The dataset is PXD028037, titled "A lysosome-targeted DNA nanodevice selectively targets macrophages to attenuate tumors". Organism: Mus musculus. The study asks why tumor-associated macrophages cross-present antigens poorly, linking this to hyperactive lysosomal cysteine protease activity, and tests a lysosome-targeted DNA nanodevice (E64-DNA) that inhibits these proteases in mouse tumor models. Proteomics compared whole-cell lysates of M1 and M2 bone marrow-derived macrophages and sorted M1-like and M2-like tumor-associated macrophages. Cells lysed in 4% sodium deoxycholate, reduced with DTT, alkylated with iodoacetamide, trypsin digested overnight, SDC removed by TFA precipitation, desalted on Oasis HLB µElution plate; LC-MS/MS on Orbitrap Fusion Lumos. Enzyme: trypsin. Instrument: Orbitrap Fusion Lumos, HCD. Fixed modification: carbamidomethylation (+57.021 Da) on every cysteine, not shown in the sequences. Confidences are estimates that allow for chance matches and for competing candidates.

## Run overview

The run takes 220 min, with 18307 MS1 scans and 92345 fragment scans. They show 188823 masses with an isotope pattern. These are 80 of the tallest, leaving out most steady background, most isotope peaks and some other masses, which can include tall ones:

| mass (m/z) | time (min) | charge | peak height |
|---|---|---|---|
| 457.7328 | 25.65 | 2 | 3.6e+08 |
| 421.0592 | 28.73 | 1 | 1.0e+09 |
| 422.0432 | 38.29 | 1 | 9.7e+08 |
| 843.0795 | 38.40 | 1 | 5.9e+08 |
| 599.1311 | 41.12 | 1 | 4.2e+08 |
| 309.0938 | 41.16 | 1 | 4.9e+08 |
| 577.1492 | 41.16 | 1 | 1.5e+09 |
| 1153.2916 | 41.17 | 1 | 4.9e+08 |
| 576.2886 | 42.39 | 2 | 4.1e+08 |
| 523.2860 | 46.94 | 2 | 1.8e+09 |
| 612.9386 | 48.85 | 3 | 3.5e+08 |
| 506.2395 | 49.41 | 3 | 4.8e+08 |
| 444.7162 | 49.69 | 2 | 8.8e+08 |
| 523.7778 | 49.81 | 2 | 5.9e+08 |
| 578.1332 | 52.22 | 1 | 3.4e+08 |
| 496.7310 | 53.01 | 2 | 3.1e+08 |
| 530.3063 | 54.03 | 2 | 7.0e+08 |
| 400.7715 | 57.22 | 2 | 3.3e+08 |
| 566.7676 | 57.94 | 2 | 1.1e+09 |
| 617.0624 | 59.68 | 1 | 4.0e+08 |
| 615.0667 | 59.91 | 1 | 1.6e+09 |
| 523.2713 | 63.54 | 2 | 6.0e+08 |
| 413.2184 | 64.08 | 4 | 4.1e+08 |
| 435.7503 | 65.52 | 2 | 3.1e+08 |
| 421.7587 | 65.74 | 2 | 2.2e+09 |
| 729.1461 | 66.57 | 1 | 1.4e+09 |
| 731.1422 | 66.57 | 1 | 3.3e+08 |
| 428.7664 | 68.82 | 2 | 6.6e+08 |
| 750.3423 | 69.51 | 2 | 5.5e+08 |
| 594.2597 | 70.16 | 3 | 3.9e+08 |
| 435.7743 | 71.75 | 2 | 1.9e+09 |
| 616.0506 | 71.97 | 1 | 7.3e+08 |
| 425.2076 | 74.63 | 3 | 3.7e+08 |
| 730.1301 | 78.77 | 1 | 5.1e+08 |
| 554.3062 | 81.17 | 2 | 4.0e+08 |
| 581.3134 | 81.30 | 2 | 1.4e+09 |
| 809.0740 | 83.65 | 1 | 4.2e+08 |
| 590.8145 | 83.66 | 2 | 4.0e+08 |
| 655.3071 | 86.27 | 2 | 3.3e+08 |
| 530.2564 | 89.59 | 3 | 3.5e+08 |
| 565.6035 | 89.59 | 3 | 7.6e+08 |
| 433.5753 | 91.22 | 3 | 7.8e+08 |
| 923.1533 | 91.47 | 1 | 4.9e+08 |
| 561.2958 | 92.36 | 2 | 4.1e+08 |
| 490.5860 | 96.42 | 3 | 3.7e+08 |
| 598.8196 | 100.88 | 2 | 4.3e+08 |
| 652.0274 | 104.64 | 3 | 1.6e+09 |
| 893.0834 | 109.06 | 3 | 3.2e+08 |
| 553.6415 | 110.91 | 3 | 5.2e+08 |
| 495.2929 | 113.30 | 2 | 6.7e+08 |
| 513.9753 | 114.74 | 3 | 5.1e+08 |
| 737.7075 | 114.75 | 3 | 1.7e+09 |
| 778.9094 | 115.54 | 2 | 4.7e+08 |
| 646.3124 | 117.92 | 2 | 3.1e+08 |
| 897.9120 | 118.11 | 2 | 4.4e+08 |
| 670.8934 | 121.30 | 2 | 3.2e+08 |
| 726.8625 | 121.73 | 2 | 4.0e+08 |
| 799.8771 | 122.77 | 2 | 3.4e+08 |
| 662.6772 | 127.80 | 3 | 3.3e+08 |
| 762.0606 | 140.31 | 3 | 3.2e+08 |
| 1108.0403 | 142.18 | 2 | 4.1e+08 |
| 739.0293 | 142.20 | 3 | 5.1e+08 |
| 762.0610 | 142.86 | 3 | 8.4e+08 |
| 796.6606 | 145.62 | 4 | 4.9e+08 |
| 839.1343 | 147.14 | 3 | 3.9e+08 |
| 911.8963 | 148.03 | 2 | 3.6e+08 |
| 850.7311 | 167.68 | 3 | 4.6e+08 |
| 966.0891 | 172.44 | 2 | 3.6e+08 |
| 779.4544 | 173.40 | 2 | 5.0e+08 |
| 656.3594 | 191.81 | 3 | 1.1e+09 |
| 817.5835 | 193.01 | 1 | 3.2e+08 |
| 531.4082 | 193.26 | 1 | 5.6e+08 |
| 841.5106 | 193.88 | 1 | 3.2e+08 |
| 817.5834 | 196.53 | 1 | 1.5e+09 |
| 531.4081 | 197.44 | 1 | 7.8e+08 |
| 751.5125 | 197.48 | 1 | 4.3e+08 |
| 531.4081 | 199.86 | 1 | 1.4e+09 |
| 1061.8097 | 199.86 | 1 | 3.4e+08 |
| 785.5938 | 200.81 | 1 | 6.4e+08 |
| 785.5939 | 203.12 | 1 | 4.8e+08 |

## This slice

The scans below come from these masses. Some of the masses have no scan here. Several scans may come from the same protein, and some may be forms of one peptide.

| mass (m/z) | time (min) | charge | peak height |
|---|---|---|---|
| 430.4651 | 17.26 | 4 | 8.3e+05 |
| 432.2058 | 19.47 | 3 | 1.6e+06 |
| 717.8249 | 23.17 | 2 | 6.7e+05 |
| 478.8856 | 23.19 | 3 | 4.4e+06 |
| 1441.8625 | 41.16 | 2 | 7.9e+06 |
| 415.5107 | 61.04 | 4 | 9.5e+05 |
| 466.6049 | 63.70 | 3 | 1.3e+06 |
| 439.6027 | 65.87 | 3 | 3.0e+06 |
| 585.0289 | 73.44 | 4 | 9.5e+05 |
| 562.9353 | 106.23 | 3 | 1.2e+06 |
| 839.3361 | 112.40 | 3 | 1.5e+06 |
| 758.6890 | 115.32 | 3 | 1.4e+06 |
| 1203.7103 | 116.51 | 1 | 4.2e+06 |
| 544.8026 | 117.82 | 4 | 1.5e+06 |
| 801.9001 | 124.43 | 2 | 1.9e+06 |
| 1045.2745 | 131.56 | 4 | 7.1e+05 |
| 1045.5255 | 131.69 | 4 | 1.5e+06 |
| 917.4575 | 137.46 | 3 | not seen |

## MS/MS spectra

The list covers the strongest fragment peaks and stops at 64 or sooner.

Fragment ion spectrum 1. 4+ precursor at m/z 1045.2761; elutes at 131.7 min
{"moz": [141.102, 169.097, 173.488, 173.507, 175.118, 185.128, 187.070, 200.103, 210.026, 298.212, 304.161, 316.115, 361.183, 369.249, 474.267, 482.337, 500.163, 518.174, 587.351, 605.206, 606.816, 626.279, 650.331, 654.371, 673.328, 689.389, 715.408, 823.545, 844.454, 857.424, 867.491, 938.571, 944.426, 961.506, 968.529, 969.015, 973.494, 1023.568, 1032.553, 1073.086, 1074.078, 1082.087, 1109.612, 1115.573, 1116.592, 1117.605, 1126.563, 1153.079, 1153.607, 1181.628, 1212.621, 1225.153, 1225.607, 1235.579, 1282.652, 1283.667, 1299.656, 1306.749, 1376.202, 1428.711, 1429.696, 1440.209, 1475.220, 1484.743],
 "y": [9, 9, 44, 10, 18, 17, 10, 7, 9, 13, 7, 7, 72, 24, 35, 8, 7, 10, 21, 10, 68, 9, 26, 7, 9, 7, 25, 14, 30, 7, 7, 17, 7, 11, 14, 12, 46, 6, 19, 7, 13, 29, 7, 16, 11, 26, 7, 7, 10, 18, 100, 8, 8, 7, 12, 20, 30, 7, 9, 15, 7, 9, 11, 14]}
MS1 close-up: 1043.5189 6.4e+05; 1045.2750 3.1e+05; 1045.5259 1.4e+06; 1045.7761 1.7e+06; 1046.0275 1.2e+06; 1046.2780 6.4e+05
Peak identities: 1212.621: y(11), 361.183: y(3), 606.816: y(11) 2+, 973.494: y(8), 474.267: y(4), 844.454: y(7), 1299.656: y(12), 1082.087: b(21) 2+, 650.331: y(12) 2+, 1117.605: b(22) 2+, 715.408: y(6), 369.249: b(4), 587.351: y(5), 1032.553: b(20) 2+, 175.118: y(1), 1181.628: b(23) 2+, 938.571: b(9), 185.128: b(2), 1115.573: y(10), 1428.711: y(13), 968.529: b(19) 2+, 823.545: b(8), 298.212: b(3), 1282.652: b(25) 2+, 1475.220: b(29)-NH3 2+, 187.070: internal-GE, 626.279: internal-PAAEEQ, 1440.209: b(28) 2+, 141.102: internal-PA-CO, 169.097: internal-PA, 482.337: b(5), 1225.153: b(24) 2+, 200.103: internal-AQ, 316.115: internal-GEE, 304.161: y(2), 689.389: b(14) 2+, 1073.086: b(21)-H2O 2+, 867.491: b(17) 2+, 1306.749: b(13)
Candidate: IALALNKVDGPDVALKDSDQVAQSDGEESPAAEEQLLGER, confident
Source protein: Protein transport protein Sec31A (Sec31a, Q3UPL0)

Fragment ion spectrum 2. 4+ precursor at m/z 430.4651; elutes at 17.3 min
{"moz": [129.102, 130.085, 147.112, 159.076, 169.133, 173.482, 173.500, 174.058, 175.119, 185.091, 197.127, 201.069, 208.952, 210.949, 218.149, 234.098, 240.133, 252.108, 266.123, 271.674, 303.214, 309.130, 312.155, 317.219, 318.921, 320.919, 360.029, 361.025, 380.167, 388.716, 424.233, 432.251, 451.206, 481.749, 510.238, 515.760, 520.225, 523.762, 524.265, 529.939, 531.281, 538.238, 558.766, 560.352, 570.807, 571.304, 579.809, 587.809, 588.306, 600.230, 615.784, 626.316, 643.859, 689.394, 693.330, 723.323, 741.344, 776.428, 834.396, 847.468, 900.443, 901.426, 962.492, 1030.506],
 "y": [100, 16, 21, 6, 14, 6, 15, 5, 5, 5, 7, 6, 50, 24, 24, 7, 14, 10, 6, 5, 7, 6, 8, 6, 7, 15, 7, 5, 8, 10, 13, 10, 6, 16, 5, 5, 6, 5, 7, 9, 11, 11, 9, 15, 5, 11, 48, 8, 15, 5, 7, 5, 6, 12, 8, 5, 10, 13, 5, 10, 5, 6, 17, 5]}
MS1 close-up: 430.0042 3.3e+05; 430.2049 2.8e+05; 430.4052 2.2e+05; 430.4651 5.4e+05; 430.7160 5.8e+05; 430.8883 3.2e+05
Peak identities: 129.102: y(1)-H2O, 579.809: y(10) 2+, 147.112: y(1), 962.492: y(8), 130.085: y(1)-NH3, 481.749: y(8) 2+, 560.352: y(4), 424.233: y(7) 2+, 776.428: y(6), 689.394: y(5), 531.281: y(9) 2+, 571.304: y(10)-NH3 2+, 847.468: y(7), 388.716: y(6) 2+, 529.939: y(14) 3+, 312.155: internal-PVD, 303.214: y(2), 643.859: y(11) 2+, 271.674: y(4)-H2O 2+, 570.807: y(10)-H2O 2+
Candidate: MDGEKPVDASEEKRK, confident
Source protein: Threonine--tRNA ligase 1, cytoplasmic (Tars1, Q9D0R2)

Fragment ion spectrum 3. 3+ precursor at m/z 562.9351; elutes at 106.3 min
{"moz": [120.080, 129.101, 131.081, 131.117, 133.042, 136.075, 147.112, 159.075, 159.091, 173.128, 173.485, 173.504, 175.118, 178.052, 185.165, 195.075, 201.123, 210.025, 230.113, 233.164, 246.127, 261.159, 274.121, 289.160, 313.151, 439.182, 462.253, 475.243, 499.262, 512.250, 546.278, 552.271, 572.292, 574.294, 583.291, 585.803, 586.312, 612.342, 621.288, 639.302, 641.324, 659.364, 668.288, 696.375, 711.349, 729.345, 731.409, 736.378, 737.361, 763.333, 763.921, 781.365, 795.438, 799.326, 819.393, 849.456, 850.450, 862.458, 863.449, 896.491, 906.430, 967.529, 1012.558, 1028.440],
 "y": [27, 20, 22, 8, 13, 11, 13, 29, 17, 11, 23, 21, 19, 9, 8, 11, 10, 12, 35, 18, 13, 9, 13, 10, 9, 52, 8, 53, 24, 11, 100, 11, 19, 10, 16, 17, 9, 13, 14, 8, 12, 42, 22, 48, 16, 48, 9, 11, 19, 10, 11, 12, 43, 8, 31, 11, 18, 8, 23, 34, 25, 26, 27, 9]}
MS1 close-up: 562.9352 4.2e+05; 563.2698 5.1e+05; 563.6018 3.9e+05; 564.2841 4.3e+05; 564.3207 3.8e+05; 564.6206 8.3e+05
Peak identities: 546.278: y(4), 475.243: y(3), 439.182: internal-PPED, 729.345: y(12) 2+, 659.364: y(5), 230.113: b(2), 819.393: y(6), 906.430: y(7), 668.288: b(6), 175.118: y(1), 159.091: imm(W), 133.042: imm(C(cam)), 781.365: b(7), 289.160: y(2), 1028.440: b(9), 639.302: internal-PPEDIS
Candidate: TQPPEDISCIAWNR, confident
Source protein: Protein transport protein Sec31A (Sec31a, Q3UPL0)

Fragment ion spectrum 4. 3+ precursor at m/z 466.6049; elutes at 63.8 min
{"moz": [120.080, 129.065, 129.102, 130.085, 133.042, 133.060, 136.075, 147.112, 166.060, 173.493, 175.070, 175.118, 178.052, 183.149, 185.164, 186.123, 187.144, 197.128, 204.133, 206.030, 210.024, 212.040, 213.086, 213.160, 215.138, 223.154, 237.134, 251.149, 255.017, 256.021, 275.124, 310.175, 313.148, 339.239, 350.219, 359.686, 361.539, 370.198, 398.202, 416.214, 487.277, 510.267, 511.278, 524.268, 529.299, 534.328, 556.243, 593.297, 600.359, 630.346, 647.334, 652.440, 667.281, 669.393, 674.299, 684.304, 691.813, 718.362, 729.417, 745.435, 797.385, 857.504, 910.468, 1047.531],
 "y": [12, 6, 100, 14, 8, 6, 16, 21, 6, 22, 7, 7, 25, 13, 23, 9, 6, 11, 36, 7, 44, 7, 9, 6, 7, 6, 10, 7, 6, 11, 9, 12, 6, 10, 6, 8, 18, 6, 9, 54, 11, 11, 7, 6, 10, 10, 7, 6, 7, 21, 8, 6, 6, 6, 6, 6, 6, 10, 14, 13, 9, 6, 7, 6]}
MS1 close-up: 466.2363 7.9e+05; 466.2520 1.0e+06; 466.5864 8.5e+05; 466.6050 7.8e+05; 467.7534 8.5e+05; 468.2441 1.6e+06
Peak identities: 129.102: y(1)-H2O, 416.214: y(4), 204.133: y(2), 147.112: y(1), 630.346: y(6), 130.085: y(1)-NH3, 729.417: y(7), 339.239: internal-KPI, 534.328: y(10) 2+, 529.299: y(5), 186.123: y(2)-H2O, 398.202: y(4)-H2O, 511.278: y(5)-H2O, 175.070: a(2), 313.148: b(3)-H2O, 857.504: y(8), 669.393: b(6), 652.440: internal-PIKVTL, 524.268: b(5)-NH3
Candidate: DSKPIKVTLPDGK, confident
Source protein: Threonine--tRNA ligase 1, cytoplasmic (Tars1, Q9D0R2)
Likely co-fragmented peptide: LVHHILQDMYK, charge 3, m/z 466.25; its peaks: 213.160: b(2), 310.175: y(2), 350.219: b(3), 487.277: b(4), 556.243: y(4), 600.359: b(5), 684.304: y(5), 797.385: y(6), 910.468: y(7), 1047.531: y(8)

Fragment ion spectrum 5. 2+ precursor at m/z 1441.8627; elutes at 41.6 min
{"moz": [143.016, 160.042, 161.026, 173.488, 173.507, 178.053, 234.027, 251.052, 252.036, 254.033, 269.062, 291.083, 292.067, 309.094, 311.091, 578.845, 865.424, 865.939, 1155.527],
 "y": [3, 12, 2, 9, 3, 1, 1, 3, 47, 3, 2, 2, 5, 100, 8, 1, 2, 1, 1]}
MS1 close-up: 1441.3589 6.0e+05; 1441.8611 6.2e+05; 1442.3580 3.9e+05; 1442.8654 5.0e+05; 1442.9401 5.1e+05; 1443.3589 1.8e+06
Peak identities: no ion series assigned
Candidate: unassigned

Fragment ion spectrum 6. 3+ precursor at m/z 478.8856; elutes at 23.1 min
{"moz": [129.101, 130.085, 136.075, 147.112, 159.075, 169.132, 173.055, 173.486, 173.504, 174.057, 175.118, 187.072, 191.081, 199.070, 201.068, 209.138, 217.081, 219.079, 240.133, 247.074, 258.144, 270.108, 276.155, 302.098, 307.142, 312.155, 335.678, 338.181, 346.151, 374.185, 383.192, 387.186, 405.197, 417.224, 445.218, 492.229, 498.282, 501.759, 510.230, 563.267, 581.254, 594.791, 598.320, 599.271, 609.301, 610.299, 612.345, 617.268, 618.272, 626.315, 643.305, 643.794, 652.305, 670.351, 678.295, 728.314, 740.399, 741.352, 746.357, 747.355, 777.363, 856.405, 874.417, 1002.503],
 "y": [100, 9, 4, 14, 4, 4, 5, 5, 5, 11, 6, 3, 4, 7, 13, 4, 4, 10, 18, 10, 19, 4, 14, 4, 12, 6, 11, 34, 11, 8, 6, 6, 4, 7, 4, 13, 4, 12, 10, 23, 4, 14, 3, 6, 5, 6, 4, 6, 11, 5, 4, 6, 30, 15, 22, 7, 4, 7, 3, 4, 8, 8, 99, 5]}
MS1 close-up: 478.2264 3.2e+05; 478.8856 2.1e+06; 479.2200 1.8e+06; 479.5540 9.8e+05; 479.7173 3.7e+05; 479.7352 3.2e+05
Against scan 2, the neutral mass is about 284.20 Da lighter. The peaks in common include scan 2's y(1). Moved by the same mass: that scan's y(4) to 276.155 (y(2) here), y(5) to 405.197 (y(3) here), y(6) to 492.229 (y(4) here), y(7) to 563.267 (y(5) here), y(8) to 678.295 (y(6) here).
Peak identities: 129.101: y(1)-H2O, 874.417: y(8), 652.305: y(12) 2+, 563.267: y(5), 678.295: y(6), 258.144: y(2)-H2O, 276.155: y(2), 147.112: y(1), 594.791: y(11) 2+, 492.229: y(4), 501.759: y(9) 2+, 247.074: b(2), 219.079: a(2), 130.085: y(1)-NH3, 777.363: y(7), 856.405: y(8)-H2O, 199.070: internal-SE-H2O, 643.794: y(12)-NH3 2+, 599.271: internal-PVDASE, 312.155: internal-PVD, 383.192: internal-PVDA, 387.186: y(3)-H2O, 173.055: internal-DG, 1002.503: y(9), 217.081: internal-SE, 159.075: internal-AS, 302.098: internal-DGE, 405.197: y(3), 643.305: y(12)-H2O 2+, 187.072: internal-GE
Candidate: MDGEKPVDASEEK, confident
Source protein: Threonine--tRNA ligase 1, cytoplasmic (Tars1, Q9D0R2)

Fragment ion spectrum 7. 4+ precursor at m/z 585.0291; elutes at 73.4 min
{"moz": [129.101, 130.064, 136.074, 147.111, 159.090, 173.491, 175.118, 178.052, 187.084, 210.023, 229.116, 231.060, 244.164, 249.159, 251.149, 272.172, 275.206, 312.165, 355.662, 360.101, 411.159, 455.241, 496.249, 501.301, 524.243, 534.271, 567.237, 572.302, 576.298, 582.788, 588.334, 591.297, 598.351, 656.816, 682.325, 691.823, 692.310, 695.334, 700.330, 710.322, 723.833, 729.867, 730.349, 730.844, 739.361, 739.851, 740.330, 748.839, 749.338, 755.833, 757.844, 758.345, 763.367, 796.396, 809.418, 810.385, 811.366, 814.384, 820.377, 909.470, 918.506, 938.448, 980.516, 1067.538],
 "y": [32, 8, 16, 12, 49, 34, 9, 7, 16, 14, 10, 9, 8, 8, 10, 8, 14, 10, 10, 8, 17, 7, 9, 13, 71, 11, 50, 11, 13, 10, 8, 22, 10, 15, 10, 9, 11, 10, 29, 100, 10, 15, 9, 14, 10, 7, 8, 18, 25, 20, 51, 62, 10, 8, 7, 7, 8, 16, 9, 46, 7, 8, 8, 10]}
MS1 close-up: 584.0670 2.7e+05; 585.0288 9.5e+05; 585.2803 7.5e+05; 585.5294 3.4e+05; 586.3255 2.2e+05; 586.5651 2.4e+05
Peak identities: 710.322: b(6), 524.243: b(5), 758.345: y(14) 2+ iso1, 757.844: y(14) 2+, 159.090: imm(W), 909.470: y(8), 129.101: y(1)-H2O, 700.330: y(13) 2+, 749.338: y(14)-NH3 2+, 591.297: y(11) 2+, 748.839: y(14)-H2O 2+, 411.159: b(4), 814.384: y(15) 2+, 656.816: y(12) 2+, 275.206: y(2), 501.301: y(4), 147.111: y(1), 534.271: y(10) 2+, 692.310: b(6)-H2O, 355.662: b(6) 2+, 229.116: internal-DL, 582.788: y(11)-NH3 2+, 1067.538: y(10), 682.325: a(6), 251.149: y(4) 2+, 691.823: y(13)-NH3 2+, 496.249: a(5), 588.334: y(5), 980.516: y(9), 455.241: y(8) 2+
Candidate: HGTDLWIDSMNSAPSHSPEKK, confident
Source protein: ADP-ribosylation factor GTPase-activating protein 2 (Arfgap2, Q99K28)

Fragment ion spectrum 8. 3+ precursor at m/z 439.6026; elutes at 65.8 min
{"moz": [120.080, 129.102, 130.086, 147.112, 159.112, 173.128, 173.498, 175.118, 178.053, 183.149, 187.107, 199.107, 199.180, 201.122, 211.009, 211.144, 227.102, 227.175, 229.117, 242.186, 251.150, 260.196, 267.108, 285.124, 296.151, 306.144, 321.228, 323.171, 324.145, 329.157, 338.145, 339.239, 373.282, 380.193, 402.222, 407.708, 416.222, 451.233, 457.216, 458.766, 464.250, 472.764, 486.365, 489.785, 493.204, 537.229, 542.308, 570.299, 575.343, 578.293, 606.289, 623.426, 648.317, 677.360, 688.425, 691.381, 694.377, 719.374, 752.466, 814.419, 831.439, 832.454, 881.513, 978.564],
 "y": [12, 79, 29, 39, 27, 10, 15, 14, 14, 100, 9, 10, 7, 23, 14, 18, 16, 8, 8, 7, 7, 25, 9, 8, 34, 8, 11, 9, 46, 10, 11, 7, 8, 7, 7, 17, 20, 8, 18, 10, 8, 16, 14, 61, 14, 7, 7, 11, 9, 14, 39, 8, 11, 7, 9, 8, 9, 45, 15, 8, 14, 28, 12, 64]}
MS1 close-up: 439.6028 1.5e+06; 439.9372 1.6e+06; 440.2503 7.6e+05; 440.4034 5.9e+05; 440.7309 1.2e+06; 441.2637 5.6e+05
Peak identities: 129.102: y(1)-H2O, 978.564: y(8), 489.785: y(8) 2+, 719.374: internal-PEEHLI, 606.289: internal-PEEHL, 147.112: y(1), 130.086: y(1)-NH3, 260.196: y(2), 416.222: b(7) 2+, 407.708: b(7)-NH3 2+, 472.764: b(8) 2+, 752.466: y(6), 493.204: internal-PEEH, 486.365: y(4), 831.439: b(7), 881.513: y(7), 321.228: b(3)-H2O, 694.377: b(6), 464.250: b(8)-NH3 2+, 623.426: y(5), 373.282: y(3), 380.193: internal-EHL, 339.239: b(3), 242.186: y(2)-H2O
Candidate: KPIPEEHLILK, confident
Source protein: Protein transport protein Sec31A (Sec31a, Q3UPL0)

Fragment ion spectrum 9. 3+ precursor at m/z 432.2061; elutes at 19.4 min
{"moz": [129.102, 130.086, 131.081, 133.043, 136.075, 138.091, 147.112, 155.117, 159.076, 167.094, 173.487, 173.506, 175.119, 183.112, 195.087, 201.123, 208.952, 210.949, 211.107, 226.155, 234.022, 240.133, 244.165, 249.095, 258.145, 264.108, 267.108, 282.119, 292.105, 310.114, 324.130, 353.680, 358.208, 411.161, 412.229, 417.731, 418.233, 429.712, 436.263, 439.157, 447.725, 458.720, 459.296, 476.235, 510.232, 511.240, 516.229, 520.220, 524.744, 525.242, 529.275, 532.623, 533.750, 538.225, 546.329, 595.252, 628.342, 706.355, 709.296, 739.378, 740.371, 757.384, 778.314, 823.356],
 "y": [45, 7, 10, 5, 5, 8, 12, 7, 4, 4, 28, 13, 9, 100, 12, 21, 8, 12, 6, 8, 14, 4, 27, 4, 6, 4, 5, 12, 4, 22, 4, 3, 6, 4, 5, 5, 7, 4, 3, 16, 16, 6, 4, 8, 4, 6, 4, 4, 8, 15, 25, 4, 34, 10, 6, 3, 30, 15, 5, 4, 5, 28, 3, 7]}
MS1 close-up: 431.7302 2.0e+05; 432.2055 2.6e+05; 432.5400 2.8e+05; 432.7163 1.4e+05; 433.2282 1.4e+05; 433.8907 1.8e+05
Peak identities: 129.102: y(1)-H2O, 533.750: y(10) 2+, 628.342: y(6), 757.384: y(7), 244.165: y(2), 529.275: y(5), 310.114: internal-N[Deamidated]GH, 201.123: a(2), 447.725: y(8) 2+, 439.157: internal-N[Deamidated]GHE, 525.242: y(10)-NH3 2+, 147.112: y(1), 538.225: b(5), 476.235: y(9) 2+, 226.155: y(2)-H2O, 524.744: y(10)-H2O 2+, 130.086: y(1)-NH3, 823.356: b(8), 211.107: b(2)-H2O, 358.208: y(3), 520.220: b(5)-H2O, 739.378: y(7)-H2O, 510.232: a(5), 324.130: internal-GHE
Candidate: EVN[Deamidated]GHEVGNNPK, confident
Source protein: Protein PALS2 (Pals2, Q9JLB0)

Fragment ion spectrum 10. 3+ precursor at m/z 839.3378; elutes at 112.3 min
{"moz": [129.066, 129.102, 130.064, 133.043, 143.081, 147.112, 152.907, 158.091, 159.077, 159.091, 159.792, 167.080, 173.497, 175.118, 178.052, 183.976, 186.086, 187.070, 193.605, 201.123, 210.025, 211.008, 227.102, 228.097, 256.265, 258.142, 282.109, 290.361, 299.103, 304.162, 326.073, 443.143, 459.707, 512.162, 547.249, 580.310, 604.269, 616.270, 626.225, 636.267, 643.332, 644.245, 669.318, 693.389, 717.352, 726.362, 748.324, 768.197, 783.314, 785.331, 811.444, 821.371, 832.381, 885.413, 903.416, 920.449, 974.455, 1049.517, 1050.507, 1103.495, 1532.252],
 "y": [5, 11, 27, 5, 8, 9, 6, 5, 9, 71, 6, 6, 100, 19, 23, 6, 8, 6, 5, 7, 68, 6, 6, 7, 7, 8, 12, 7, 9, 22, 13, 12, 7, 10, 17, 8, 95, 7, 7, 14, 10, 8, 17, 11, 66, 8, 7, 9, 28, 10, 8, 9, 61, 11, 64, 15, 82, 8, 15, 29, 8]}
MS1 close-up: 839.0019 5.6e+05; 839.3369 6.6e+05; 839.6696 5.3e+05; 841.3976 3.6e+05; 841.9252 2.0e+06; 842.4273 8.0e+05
Peak identities: no ion series assigned
Candidate: no reliable match

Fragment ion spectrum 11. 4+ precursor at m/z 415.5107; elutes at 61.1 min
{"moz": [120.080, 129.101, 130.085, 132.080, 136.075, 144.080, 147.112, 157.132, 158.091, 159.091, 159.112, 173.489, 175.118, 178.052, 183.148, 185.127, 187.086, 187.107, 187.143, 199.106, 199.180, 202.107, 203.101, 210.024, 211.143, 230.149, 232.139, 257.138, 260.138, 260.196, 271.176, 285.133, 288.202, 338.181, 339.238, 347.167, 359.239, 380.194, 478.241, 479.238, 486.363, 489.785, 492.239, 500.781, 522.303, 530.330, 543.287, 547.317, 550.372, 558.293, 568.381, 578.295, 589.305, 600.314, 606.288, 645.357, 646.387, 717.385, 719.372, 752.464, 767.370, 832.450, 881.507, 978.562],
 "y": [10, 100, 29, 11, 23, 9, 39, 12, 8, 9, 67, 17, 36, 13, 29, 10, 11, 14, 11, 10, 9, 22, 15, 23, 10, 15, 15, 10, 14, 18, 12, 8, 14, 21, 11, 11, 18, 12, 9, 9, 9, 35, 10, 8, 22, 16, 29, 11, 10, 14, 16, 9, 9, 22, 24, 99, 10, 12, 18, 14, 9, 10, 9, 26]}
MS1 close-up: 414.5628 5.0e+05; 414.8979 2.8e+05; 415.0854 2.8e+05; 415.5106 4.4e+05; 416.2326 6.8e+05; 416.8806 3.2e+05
Compared with scan 8, the neutral mass is about 342.23 Da heavier. The peaks in common include scan 8's y(1), y(2), y(4), y(6), y(7), y(8) and y(8) 2+.
Peak identities: 129.101: y(1)-H2O, 147.112: y(1), 489.785: y(8) 2+, 130.085: y(1)-NH3, 978.562: y(8), 260.196: y(2), 568.381: b(5), 752.464: y(6), 187.143: y(3) 2+, 550.372: b(5)-H2O, 881.507: y(7), 486.363: y(4)
Candidate: ITKKPIPEEHLILK, confident
Source protein: Protein transport protein Sec31A (Sec31a, Q3UPL0)

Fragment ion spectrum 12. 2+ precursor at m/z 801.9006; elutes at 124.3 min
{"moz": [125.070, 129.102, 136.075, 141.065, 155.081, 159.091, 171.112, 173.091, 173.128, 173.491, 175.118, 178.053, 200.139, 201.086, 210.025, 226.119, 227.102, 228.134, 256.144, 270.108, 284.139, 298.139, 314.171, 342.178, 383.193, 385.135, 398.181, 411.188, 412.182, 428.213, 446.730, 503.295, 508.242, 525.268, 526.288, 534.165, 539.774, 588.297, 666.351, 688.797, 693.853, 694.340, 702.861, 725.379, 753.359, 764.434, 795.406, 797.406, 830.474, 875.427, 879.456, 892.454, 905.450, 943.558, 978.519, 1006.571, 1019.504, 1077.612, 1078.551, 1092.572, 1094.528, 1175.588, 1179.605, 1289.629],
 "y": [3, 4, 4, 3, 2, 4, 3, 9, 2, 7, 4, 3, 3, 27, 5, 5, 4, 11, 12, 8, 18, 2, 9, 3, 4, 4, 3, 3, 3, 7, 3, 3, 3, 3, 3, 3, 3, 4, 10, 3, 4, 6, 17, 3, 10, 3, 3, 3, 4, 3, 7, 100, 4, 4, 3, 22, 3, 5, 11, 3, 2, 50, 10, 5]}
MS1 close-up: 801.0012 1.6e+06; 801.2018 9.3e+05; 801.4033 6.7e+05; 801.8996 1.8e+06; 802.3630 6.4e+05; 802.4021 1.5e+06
Peak identities: 892.454: y(7), 1175.588: y(9), 201.086: b(2), 284.139: internal-PW, 256.144: internal-PW-CO, 228.134: internal-LN, 173.091: a(2), 314.171: b(3), 428.213: b(4), 1289.629: y(10), 136.075: imm(Y), 175.118: y(1), 227.102: internal-PE, 159.091: imm(W), 588.297: y(9) 2+, 398.181: internal-NPW, 525.268: b(5), 795.406: y(6), 411.188: b(4)-NH3, 875.427: y(7)-NH3, 508.242: b(5)-NH3, 446.730: y(7) 2+, 503.295: y(4), 200.139: internal-LN-CO, 539.774: y(8) 2+
Candidate: AELNPWPEYINTR, confident
Source protein: Threonine--tRNA ligase 1, cytoplasmic (Tars1, Q9D0R2)

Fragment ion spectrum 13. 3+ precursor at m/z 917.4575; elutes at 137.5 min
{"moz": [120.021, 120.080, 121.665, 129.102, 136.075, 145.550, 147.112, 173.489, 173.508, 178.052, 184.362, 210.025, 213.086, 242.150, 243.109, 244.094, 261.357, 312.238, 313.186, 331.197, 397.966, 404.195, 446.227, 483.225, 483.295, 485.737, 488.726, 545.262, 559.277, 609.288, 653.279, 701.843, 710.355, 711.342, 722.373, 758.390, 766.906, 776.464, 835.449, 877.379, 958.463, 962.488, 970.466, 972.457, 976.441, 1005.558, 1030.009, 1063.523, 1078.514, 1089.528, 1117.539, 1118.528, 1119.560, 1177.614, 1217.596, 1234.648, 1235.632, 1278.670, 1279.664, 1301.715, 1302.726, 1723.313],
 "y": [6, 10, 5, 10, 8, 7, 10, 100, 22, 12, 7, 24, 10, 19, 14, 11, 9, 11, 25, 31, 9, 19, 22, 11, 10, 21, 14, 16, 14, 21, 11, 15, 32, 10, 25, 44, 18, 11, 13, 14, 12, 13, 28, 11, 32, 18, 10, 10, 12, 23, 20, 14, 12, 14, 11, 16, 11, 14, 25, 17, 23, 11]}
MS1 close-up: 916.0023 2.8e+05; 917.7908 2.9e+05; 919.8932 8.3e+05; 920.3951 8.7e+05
Peak identities: 976.441: b(10), 331.197: y(3), 313.186: y(3)-H2O, 722.373: y(6), 1089.528: b(11), 446.227: y(4), 609.288: y(5), 242.150: internal-IAG, 1234.648: y(11), 545.262: b(11) 2+, 701.843: y(13)-H2O 2+, 488.726: b(10) 2+, 877.379: b(9), 835.449: y(7), 958.463: b(20) 2+, 1217.596: y(11)-NH3, 244.094: internal-GGE, 147.112: y(1), 129.102: y(1)-H2O, 136.075: imm(Y)
Candidate: MDSKGDVSGVLIAGGEN[Deamidated]GNIILYDPSK, leaning / MDSKGDVSGVLIAGGENGN[Deamidated]IILYDPSK, doubtful
Source protein: Protein transport protein Sec31A (Sec31a, Q3UPL0)

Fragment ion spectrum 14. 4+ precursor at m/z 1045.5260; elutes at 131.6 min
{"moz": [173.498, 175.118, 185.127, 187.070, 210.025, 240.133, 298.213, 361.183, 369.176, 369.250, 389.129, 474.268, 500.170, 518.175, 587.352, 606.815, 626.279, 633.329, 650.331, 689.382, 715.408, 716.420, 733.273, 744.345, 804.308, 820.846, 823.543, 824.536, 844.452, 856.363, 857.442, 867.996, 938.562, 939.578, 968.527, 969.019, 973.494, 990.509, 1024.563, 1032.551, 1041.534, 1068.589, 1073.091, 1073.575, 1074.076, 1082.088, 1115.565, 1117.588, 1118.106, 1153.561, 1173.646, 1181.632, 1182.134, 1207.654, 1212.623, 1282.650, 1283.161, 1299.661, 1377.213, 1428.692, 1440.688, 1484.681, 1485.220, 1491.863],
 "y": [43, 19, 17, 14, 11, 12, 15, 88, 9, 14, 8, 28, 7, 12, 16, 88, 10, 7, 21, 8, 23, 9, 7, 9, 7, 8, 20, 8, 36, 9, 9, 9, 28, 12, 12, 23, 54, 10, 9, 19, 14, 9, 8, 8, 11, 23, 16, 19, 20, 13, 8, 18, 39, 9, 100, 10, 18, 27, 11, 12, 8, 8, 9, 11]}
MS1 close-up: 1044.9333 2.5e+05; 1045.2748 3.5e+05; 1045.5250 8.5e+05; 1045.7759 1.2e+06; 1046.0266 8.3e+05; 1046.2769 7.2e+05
Peak identities: 1212.623: y(11), 606.815: y(11) 2+, 361.183: y(3), 973.494: y(8), 1182.134: b(23) 2+ iso1, 844.452: y(7), 474.268: y(4), 938.562: b(9), 1299.661: y(12), 715.408: y(6), 1082.088: b(21) 2+, 650.331: y(12) 2+, 823.543: b(8), 175.118: y(1), 1032.551: b(20) 2+, 1283.161: b(25) 2+ iso1, 1181.632: b(23) 2+, 185.127: b(2), 1115.565: y(10), 587.352: y(5), 298.213: b(3), 369.250: b(4), 187.070: internal-GE, 968.527: b(19) 2+, 1428.692: y(13), 240.133: internal-PAA, 1074.076: b(21)-NH3 2+ iso1, 626.279: internal-PAAEEQ, 1282.650: b(25) 2+, 369.176: internal-VDGP, 1207.654: b(12), 689.382: b(14) 2+, 1073.091: b(21)-H2O 2+, 389.129: internal-SDGE, 1073.575: b(21)-NH3 2+
Candidate: IALALNKVDGPDVALKDSDQVAQSDGEESPAAEEQLLGER picked at isotope +1, confident
Source protein: Protein transport protein Sec31A (Sec31a, Q3UPL0)

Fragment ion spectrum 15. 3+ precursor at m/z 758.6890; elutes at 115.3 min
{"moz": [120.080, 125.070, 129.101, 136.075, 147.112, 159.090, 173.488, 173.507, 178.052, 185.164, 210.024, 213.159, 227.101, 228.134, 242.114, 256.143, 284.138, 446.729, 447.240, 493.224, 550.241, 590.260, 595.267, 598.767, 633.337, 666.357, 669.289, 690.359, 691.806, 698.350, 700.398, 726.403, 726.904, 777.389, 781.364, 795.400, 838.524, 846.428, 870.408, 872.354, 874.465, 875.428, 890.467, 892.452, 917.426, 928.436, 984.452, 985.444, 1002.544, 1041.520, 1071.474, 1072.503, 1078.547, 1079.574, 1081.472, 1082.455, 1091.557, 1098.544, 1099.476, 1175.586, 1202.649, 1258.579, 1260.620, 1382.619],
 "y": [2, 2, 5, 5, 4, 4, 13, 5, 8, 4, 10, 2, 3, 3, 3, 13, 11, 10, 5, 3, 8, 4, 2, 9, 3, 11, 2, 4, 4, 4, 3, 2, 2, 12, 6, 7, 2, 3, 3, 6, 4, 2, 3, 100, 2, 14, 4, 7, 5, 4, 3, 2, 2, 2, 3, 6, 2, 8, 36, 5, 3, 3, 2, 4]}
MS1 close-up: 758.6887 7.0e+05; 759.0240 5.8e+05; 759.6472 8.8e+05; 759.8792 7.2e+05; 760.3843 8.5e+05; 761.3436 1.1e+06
Compared with scan 12, this peptide measures about 671.26 Da heavier. The peaks in common include that scan's y(6), y(7), y(7) 2+ and y(9). Moved by the same mass: that scan's b(2) to 872.354 (b(10) here), b(3) to 985.444 (b(11) here), b(4) to 1099.476 (b(12) here).
Peak identities: 892.452: y(7), 1099.476: b(12), 256.143: internal-PW-CO, 777.389: y(6)-H2O, 284.138: internal-PW, 666.357: y(5), 446.729: y(7) 2+, 598.767: b(13) 2+, 550.241: b(12) 2+, 985.444: b(11), 795.400: y(6), 872.354: b(10), 1082.455: b(12)-NH3, 136.075: imm(Y), 1175.586: y(9), 691.806: b(14) 2+, 159.090: imm(W), 1382.619: b(14), 590.260: b(13)-NH3 2+, 493.224: b(11) 2+, 228.134: internal-LN, 227.101: internal-PE, 1081.472: b(12)-H2O, 1078.547: y(8), 875.428: y(7)-NH3
Candidate: DGGGDGGRAELNPWPEYINTR, fairly confident
Source protein: Threonine--tRNA ligase 1, cytoplasmic (Tars1, Q9D0R2)

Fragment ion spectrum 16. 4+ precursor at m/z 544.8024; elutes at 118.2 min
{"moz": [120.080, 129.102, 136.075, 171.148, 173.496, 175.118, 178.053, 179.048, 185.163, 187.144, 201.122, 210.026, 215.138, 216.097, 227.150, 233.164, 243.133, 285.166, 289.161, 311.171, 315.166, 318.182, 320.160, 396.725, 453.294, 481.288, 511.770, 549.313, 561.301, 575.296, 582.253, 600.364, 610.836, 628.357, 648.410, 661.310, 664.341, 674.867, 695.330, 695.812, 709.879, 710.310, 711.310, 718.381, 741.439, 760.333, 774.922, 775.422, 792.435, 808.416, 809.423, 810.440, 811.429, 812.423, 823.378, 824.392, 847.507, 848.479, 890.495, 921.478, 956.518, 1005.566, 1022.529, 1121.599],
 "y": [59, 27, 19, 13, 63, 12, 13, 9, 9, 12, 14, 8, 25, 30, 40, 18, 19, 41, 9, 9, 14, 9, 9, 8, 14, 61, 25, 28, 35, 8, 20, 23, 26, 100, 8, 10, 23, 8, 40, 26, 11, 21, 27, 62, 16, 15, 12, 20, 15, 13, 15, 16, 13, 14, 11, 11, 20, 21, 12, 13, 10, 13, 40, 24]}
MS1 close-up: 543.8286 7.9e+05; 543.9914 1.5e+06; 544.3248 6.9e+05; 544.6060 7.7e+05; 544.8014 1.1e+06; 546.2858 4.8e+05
Peak identities: 628.357: b(5), 718.381: y(12) 2+, 481.288: b(4), 120.080: imm(F), 285.166: b(2), 1022.529: y(8), 561.301: y(9) 2+, 216.097: internal-SQ, 549.313: y(4), 610.836: y(10) 2+, 511.770: y(8) 2+, 1121.599: y(9), 664.341: y(5), 600.364: a(5), 775.422: y(13) 2+ iso1, 741.439: b(6), 792.435: y(6), 201.122: internal-IS, 315.166: internal-SQV, 453.294: a(4), 921.478: y(7), 774.922: y(13) 2+, 175.118: y(1), 289.161: y(2), 396.725: y(6) 2+, 674.867: y(11) 2+
Candidate: RQPVFISQVVTEKDFLNR, confident
Source protein: Protein transport protein Sec31A (Sec31a, Q3UPL0)

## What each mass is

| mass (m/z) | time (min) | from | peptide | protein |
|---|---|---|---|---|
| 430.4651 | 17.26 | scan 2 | MDGEKPVDASEEKRK | Tars1 |
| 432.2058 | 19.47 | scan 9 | EVN[Deamidated]GHEVGNNPK | Pals2 |
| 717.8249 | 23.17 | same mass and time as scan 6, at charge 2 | MDGEKPVDASEEK | Tars1 |
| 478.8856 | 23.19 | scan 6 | MDGEKPVDASEEK | Tars1 |
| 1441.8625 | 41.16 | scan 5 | not assigned | - |
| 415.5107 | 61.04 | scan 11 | ITKKPIPEEHLILK | Sec31a |
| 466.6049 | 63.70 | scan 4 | DSKPIKVTLPDGK | Tars1 |
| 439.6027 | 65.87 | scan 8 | KPIPEEHLILK | Sec31a |
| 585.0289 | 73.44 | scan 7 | HGTDLWIDSMNSAPSHSPEKK | Arfgap2 |
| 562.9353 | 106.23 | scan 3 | TQPPEDISCIAWNR | Sec31a |
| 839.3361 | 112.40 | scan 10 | not assigned | - |
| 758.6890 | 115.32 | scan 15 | DGGGDGGRAELNPWPEYINTR | Tars1 |
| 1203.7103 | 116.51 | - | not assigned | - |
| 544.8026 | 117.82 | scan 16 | RQPVFISQVVTEKDFLNR | Sec31a |
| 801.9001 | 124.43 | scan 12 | AELNPWPEYINTR | Tars1 |
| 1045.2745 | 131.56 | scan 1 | IALALNKVDGPDVALKDSDQVAQSDGEESPAAEEQLLGER | Sec31a |
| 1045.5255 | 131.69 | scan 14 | IALALNKVDGPDVALKDSDQVAQSDGEESPAAEEQLLGER picked at isotope +1 | Sec31a |
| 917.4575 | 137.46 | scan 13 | MDSKGDVSGVLIAGGEN[Deamidated]GNIILYDPSK (uncertain) | Sec31a |

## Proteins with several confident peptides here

- Scans 1, 3, 8, 11, 13, 14 and 16: 6 peptides of Protein transport protein Sec31A (Sec31a, Q3UPL0). These scans cover residues 79-105, 165-178, 423-440, 503-542 and 1117-1130 of its 1230 residues.
- Scans 2, 4, 6, 12 and 15: 5 peptides of Threonine--tRNA ligase 1, cytoplasmic (Tars1, Q9D0R2). These scans cover residues 13-27, 36-56 and 78-90 of its 722 residues.